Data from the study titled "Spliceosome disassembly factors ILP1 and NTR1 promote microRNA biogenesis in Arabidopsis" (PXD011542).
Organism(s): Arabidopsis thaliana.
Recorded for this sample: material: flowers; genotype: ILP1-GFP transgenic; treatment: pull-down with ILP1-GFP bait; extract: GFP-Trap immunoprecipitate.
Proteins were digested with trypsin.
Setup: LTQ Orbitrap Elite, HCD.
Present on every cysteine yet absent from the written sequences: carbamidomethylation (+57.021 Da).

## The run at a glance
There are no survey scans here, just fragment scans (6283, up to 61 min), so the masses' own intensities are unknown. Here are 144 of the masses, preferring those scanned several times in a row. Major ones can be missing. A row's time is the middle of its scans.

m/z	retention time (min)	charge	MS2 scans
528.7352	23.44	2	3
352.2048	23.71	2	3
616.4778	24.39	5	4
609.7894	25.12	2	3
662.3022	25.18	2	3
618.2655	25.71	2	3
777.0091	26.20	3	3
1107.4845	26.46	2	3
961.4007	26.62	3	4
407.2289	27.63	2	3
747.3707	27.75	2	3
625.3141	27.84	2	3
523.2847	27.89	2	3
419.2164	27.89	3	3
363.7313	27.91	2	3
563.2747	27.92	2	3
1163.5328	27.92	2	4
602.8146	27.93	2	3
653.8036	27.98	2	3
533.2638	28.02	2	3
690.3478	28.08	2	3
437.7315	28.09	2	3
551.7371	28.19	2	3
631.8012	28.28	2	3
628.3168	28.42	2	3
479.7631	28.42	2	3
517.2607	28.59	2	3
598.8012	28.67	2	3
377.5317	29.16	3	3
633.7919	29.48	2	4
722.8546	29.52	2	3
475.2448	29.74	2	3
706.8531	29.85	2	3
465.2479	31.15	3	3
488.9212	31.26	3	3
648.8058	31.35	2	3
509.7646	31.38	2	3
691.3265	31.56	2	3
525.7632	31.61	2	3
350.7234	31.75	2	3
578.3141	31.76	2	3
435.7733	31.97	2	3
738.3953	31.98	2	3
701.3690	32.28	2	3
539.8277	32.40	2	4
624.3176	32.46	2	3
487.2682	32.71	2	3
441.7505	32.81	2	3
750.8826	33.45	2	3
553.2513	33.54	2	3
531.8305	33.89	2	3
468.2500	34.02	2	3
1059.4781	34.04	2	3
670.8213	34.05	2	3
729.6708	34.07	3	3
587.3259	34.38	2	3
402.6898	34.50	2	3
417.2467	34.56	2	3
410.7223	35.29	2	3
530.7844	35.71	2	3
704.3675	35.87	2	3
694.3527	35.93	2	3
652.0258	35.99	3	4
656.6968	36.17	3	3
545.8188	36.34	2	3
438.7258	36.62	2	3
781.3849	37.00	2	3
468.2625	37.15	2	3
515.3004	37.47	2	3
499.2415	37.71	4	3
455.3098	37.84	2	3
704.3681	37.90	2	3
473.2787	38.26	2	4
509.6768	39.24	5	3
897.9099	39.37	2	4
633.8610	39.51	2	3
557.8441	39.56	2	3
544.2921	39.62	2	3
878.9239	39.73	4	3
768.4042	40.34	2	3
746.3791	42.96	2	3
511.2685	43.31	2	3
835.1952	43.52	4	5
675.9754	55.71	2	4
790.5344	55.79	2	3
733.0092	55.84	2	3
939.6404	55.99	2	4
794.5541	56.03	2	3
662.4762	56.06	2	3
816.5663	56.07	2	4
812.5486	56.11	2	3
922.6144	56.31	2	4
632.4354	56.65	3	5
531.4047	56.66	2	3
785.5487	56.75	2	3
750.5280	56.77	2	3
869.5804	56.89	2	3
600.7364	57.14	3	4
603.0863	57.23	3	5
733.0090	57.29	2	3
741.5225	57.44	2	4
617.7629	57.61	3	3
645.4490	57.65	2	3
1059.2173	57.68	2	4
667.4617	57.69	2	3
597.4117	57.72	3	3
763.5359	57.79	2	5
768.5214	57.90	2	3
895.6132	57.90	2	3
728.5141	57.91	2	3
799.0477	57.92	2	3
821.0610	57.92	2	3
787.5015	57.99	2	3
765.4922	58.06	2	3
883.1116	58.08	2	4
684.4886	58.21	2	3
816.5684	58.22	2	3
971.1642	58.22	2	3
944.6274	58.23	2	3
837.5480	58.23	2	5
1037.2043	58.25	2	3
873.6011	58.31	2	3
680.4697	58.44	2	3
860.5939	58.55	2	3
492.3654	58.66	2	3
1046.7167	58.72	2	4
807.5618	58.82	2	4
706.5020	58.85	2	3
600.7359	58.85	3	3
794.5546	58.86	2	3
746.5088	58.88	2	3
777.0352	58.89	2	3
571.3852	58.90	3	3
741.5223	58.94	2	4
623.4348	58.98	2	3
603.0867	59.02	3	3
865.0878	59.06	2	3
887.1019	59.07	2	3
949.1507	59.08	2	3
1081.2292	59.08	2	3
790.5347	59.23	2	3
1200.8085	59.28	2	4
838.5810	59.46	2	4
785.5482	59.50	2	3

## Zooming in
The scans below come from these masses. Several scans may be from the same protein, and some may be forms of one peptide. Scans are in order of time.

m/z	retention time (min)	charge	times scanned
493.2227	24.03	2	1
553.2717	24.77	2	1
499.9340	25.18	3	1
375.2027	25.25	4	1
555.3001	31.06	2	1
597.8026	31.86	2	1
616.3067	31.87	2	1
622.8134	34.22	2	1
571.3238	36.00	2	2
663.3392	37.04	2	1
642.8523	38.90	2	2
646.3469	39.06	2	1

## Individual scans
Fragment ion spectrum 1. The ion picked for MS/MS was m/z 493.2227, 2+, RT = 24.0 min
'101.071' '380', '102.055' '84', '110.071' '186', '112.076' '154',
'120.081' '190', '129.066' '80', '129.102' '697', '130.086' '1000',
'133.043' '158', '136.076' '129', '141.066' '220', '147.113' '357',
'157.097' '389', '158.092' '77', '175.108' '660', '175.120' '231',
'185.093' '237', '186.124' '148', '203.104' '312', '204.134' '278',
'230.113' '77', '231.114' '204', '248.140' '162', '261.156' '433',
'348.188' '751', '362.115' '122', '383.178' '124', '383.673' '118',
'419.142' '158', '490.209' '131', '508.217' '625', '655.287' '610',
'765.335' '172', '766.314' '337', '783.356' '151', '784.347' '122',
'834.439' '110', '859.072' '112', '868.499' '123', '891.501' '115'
Call: TTQFCSGGK [99%]
Source protein: EP1-like glycoprotein 1 (At1g78820, Q9ZVA1)
Peak assignments:
- 101.071: immonium Q
- 120.081: immonium F
- 129.102: y1-H2O
- 130.086: y1-NH3
- 133.043: immonium C(cam)
- 147.113: y1
- 175.108: a2
- 185.093: b2-H2O
- 186.124: y2-H2O
- 203.104: b2
- 204.134: y2
- 230.113: TQ internal
- 261.156: y3
- 348.188: y4
- 362.115: CSGG internal
- 490.209: y5-H2O
- 508.217: y5
- 655.287: y6
- 765.335: y7-H2O
- 766.314: y7-NH3

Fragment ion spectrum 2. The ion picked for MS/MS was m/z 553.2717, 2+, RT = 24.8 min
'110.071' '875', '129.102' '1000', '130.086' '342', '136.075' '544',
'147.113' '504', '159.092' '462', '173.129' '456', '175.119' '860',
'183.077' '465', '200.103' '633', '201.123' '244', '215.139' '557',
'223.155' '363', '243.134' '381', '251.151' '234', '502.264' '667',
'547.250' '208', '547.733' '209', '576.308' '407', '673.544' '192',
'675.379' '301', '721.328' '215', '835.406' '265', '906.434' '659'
Call: AQACVGGTSVR [99%]
Source protein: Eukaryotic initiation factor 4A-3 (TIF4A-3, Q9CAI7)
Peak assignments:
- 175.119: y1
- 183.077: b2-NH3
- 200.103: b2
- 502.264: y5-NH3
- 576.308: y6
- 675.379: y7
- 835.406: y8
- 906.434: y9

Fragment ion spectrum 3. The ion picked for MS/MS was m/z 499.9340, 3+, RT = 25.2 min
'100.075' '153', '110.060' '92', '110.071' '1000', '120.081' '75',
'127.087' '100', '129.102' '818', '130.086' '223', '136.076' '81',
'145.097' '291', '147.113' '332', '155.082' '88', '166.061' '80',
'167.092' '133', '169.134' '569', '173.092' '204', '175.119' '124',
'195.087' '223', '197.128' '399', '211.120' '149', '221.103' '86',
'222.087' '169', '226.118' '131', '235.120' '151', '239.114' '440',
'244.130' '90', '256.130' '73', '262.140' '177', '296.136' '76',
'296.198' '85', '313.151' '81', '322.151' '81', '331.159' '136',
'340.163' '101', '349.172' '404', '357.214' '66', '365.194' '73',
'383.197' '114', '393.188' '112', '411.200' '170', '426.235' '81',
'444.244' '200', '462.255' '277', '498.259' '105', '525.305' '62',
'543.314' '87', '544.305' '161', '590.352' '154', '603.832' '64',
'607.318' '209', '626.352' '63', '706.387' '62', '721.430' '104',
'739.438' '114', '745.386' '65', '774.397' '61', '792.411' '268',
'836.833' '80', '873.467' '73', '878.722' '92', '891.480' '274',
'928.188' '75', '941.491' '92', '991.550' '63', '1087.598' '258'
Call: ATTHPVVSDKLSDK [99%]
Source protein: Protein DJ-1 homolog A (DJ1A, Q9FPF0)
Peak assignments:
- 110.071: immonium H
- 129.102: y1-H2O
- 130.086: y1-NH3
- 145.097: a2
- 147.113: y1
- 155.082: b2-H2O
- 169.134: PV-CO internal
- 173.092: b2
- 197.128: PV internal
- 211.120: TH-CO internal
- 221.103: TH-H2O internal
- 235.120: HP internal
- 239.114: TH internal
- 244.130: y2-H2O
- 256.130: b3-H2O
- 262.140: y2
- 296.198: PVV internal
- 322.151: TTH-H2O internal
- 331.159: y3-H2O
- 340.163: TTH internal
- 349.172: y3
- 357.214: DKL internal
- 393.188: b4-H2O
- 411.200: b4
- 444.244: y4-H2O
- 462.255: y4
- 498.259: PVVSD internal
- 544.305: y10 2+
- 590.352: y5
- 603.832: y11-H2O 2+
- 607.318: b6
- 626.352: PVVSDK internal
- 706.387: b7
- 774.397: y7-H2O
- 792.411: y7
- 873.467: y8-H2O
- 891.480: y8
- 1087.598: y10

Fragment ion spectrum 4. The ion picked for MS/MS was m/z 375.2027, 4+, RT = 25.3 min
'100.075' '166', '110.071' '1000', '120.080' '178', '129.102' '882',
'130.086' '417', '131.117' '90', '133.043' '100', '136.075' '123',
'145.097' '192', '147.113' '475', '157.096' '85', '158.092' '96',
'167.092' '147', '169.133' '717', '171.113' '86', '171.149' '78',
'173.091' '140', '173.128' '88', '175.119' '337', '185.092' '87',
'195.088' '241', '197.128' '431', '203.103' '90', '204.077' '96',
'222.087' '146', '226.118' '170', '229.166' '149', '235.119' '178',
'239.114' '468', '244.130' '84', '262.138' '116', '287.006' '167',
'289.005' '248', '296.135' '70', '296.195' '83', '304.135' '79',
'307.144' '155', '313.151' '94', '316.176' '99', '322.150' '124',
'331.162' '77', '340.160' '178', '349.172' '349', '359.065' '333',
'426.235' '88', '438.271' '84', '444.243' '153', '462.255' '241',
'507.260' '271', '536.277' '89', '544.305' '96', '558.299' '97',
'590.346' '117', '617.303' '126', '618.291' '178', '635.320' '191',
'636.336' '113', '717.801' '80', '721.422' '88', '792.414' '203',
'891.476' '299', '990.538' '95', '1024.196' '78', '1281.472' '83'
The same neutral mass as scan 3, in a different charge state and at about the same time. The peaks in common include that scan's y1, y2, y3, y4, y5, y7, y8 and y10 2+.
Call: ATTHPVVSDKLSDK [99%]
Source protein: Protein DJ-1 homolog A (DJ1A, Q9FPF0)
Peak assignments:
- 110.071: immonium H
- 129.102: y1-H2O
- 130.086: y1-NH3
- 145.097: a2
- 147.113: y1
- 173.091: b2
- 244.130: y2-H2O
- 262.138: y2
- 296.195: PVV internal
- 322.150: TTH-H2O internal
- 331.162: y3-H2O
- 340.160: TTH internal
- 349.172: y3
- 444.243: y4-H2O
- 462.255: y4
- 544.305: y10 2+
- 590.346: y5
- 792.414: y7
- 891.476: y8
- 990.538: y9

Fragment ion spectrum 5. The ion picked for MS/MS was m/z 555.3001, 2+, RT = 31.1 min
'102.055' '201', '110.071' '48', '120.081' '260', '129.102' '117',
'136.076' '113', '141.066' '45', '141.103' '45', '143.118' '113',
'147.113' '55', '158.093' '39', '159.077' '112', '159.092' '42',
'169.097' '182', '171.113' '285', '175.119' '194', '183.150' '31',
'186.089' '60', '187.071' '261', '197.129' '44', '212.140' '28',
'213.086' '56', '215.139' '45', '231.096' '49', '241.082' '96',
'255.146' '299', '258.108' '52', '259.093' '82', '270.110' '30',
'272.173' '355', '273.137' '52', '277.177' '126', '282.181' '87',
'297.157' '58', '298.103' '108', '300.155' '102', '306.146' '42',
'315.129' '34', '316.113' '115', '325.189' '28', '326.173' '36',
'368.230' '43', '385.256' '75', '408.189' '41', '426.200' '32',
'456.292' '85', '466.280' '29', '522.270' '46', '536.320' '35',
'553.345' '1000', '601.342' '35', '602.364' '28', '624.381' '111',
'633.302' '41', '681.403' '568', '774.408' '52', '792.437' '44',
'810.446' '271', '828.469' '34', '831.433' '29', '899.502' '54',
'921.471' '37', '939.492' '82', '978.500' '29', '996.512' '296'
Call: LGEEGAPAIPR [99%]
Source protein: N-(sulfonatooxy)alkenimidothioic acid sulfate-lyase (epithionitrile-forming) (ESP, Q8RY71)
Peak assignments:
- 102.055: immonium E
- 141.103: AP-CO internal
- 143.118: a2
- 158.093: y1-NH3
- 159.077: GE-CO internal
- 169.097: AP internal
- 171.113: b2
- 175.119: y1
- 187.071: GE internal
- 231.096: EE-CO internal
- 241.082: EE-H2O internal
- 255.146: y2-NH3
- 258.108: EGA internal
- 259.093: EE internal
- 272.173: y2
- 277.177: y5 2+
- 282.181: PAI internal
- 297.157: GAPA internal
- 298.103: GEE-H2O internal
- 300.155: b3
- 316.113: GEE internal
- 368.230: y3-NH3
- 385.256: y3
- 456.292: y4
- 536.320: y5-NH3
- 553.345: y5
- 624.381: y6
- 681.403: y7
- 792.437: y8-H2O
- 810.446: y8
- 921.471: y9-H2O
- 939.492: y9
- 978.500: y10-H2O
- 996.512: y10

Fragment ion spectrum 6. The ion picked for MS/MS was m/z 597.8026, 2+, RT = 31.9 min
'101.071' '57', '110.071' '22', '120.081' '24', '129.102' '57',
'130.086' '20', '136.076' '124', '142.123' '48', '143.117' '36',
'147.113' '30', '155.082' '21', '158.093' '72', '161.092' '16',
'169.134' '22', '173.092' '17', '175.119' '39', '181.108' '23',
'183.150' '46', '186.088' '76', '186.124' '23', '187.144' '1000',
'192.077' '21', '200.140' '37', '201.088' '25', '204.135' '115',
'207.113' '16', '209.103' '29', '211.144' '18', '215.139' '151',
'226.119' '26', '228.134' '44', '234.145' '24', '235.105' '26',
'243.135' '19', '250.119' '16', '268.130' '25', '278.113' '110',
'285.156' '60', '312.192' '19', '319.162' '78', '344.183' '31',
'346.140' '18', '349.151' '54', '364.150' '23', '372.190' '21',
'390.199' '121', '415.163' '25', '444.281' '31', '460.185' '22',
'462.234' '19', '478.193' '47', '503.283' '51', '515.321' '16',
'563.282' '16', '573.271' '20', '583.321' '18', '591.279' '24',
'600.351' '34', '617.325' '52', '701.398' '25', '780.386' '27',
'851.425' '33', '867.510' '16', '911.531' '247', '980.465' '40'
Call: TIEAYNIADGK [99%]
Source protein: N-(sulfonatooxy)alkenimidothioic acid sulfate-lyase (epithionitrile-forming) (ESP, Q8RY71)
Peak assignments:
- 129.102: y1-H2O
- 130.086: y1-NH3
- 136.076: immonium Y
- 147.113: y1
- 173.092: EA-CO internal
- 186.124: y2-H2O
- 187.144: a2
- 200.140: NI-CO internal
- 201.088: EA internal
- 204.135: y2
- 215.139: b2
- 228.134: NI internal
- 243.135: IE internal
- 250.119: YN-CO internal
- 278.113: YN internal
- 319.162: y3
- 344.183: b3
- 346.140: EAY-H2O internal
- 349.151: AYN internal
- 364.150: EAY internal
- 372.190: y4-H2O
- 390.199: y4
- 462.234: AYNI internal
- 478.193: EAYN internal
- 503.283: y5
- 617.325: y6
- 780.386: y7
- 851.425: y8
- 980.465: y9

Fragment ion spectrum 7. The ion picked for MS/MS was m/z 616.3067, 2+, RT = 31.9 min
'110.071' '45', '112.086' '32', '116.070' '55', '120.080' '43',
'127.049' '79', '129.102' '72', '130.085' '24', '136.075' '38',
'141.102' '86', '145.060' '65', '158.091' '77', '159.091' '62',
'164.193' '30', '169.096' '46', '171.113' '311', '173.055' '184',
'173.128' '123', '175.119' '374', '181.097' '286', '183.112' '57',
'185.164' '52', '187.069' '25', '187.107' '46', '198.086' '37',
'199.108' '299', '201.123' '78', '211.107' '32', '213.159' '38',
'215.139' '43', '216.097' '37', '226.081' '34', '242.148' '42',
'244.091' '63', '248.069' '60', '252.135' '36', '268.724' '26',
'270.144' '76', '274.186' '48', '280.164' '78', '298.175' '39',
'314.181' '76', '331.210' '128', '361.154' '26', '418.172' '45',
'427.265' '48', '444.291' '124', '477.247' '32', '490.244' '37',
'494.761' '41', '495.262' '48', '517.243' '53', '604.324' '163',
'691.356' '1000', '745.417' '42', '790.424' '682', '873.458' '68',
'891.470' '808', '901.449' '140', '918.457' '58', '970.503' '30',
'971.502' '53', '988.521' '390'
Call: GDAPTVSCLGVR [99%]
Source protein: N-(sulfonatooxy)alkenimidothioic acid sulfate-lyase (epithionitrile-forming) (ESP, Q8RY71)
Peak assignments:
- 112.086: immonium R-NH3
- 141.102: AP-CO internal
- 145.060: a2
- 158.091: y1-NH3
- 169.096: AP internal
- 171.113: LG internal
- 173.055: b2
- 173.128: TV-CO internal
- 175.119: y1
- 181.097: PT-H2O internal
- 183.112: TV-H2O internal
- 187.069: DA internal
- 187.107: VS internal
- 199.108: PT internal
- 201.123: TV internal
- 216.097: a3
- 226.081: b3-H2O
- 244.091: b3
- 248.069: SC internal
- 252.135: APT-H2O internal
- 270.144: APT internal
- 274.186: y2
- 280.164: PTV-H2O internal
- 298.175: PTV internal
- 314.181: y3-NH3
- 331.210: y3
- 361.154: SCL internal
- 418.172: SCLG internal
- 427.265: y4-NH3
- 444.291: y4
- 494.761: y9 2+
- 495.262: y9 2+ isotope
- 604.324: y5
- 691.356: y6
- 790.424: y7
- 873.458: y8-H2O
- 891.470: y8
- 970.503: y9-H2O
- 971.502: y9-NH3
- 988.521: y9

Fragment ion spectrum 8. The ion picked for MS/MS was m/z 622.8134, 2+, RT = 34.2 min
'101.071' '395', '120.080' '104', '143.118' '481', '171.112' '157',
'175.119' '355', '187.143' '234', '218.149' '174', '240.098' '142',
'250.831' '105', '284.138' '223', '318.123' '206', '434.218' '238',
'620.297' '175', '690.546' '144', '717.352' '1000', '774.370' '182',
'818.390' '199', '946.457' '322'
Call: GLQQTPWVCR [99%]
Source protein: Pentatricopeptide repeat-containing protein At3g15590, mitochondrial (At3g15590, Q9LRP6)
Peak assignments:
- 101.071: immonium Q
- 143.118: a2
- 171.112: b2
- 175.119: y1
- 284.138: PW internal
- 318.123: y2-NH3
- 434.218: y3
- 620.297: y4
- 717.352: y5
- 818.390: y6
- 946.457: y7

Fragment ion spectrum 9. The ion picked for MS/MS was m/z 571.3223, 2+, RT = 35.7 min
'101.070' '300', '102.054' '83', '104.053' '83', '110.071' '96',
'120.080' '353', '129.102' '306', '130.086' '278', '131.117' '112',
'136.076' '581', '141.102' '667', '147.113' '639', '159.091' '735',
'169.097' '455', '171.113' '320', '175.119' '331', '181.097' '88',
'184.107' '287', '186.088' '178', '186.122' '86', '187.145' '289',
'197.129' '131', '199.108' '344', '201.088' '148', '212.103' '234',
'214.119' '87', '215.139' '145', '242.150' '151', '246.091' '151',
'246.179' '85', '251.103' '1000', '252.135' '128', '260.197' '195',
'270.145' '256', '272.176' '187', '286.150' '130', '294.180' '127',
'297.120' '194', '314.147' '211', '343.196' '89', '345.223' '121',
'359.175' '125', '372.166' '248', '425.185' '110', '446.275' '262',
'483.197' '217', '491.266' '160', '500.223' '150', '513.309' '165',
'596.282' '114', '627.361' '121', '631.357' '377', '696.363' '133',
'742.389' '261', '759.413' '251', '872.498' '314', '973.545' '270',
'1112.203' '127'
Call: APTLQGQWIK [99%]
Source protein: N-(sulfonatooxy)alkenimidothioic acid sulfate-lyase (epithionitrile-forming) (ESP, Q8RY71)
Peak assignments:
- 101.070: immonium Q
- 129.102: y1-H2O
- 130.086: y1-NH3
- 141.102: a2
- 147.113: y1
- 159.091: immonium W
- 169.097: b2
- 242.150: a3
- 252.135: b3-H2O
- 260.197: y2
- 270.145: b3
- 314.147: QGQ internal
- 343.196: TLQ internal
- 372.166: GQW internal
- 446.275: y3
- 500.223: QGQW internal
- 631.357: y5
- 696.363: b7
- 742.389: y6-NH3
- 759.413: y6
- 872.498: y7
- 973.545: y8

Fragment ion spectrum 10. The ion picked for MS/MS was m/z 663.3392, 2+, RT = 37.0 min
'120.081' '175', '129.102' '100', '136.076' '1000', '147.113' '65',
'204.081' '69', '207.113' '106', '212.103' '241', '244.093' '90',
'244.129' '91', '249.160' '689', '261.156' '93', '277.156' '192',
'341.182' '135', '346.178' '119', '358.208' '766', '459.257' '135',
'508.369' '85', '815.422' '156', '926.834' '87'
Call: LYSFGGELTPNK [99%]
Source protein: N-(sulfonatooxy)alkenimidothioic acid sulfate-lyase (epithionitrile-forming) (ESP, Q8RY71)
Peak assignments:
- 120.081: immonium F
- 129.102: y1-H2O
- 136.076: immonium Y
- 147.113: y1
- 212.103: PN internal
- 244.093: GGE internal
- 244.129: y2-NH3
- 249.160: a2
- 261.156: y2
- 277.156: b2
- 341.182: y3-NH3
- 346.178: b3-H2O
- 358.208: y3
- 459.257: y4
- 815.422: y8

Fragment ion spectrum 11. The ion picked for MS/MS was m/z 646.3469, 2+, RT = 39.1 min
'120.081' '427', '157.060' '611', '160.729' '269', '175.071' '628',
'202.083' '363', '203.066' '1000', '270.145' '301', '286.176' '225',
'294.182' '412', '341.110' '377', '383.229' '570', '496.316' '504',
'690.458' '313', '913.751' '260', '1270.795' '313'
Call: SDSNPTALLVFK [90%]
Source protein: Subtilisin-like protease SBT1.8 (AXX17_At2g04970, A0A178VPX1)
Peak assignments:
- 120.081: immonium F
- 175.071: a2
- 202.083: SN internal
- 203.066: b2
- 270.145: PTA internal
- 286.176: TAL internal
- 294.182: y2
- 383.229: PTAL internal
- 496.316: PTALL internal
- 690.458: y6

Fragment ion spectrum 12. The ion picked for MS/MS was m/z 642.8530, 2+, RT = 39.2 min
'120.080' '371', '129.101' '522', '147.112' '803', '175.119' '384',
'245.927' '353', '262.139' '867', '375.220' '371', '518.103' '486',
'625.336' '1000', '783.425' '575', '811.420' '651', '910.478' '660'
Call: SFK(me2)YAWVLDK [85%] or other [15%]
Source protein: Elongation factor 1-alpha 1 (A1, P0DH99)
Peak assignments:
- 120.080: immonium F
- 129.101: y1-H2O
- 147.112: y1
- 262.139: y2
- 375.220: y3
- 625.336: b5
- 811.420: b6
- 910.478: b7

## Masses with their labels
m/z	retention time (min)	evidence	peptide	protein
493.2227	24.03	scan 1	TTQFCSGGK	At1g78820
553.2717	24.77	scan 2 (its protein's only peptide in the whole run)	AQACVGGTSVR	TIF4A-3 (rests on one peptide)
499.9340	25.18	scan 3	ATTHPVVSDKLSDK	DJ1A
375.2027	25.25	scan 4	ATTHPVVSDKLSDK	DJ1A
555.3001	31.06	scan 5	LGEEGAPAIPR	ESP
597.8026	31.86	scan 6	TIEAYNIADGK	ESP
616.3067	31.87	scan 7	GDAPTVSCLGVR	ESP
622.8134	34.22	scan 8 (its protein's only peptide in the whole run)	GLQQTPWVCR	At3g15590 (rests on one peptide)
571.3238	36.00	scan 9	APTLQGQWIK	ESP
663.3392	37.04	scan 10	LYSFGGELTPNK	ESP
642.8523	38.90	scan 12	SFK(me2)YAWVLDK	A1
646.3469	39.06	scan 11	SDSNPTALLVFK	Subtilisin-like protease SBT1.8 (A0A178VPX1)

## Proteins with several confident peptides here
- Scans 5, 6, 7, 9 and 10: 5 peptides of N-(sulfonatooxy)alkenimidothioic acid sulfate-lyase (epithionitrile-forming) (ESP, Q8RY71). These scans cover residues 2-11, 35-46, 69-80, 160-170 and 291-301 of its 341 residues.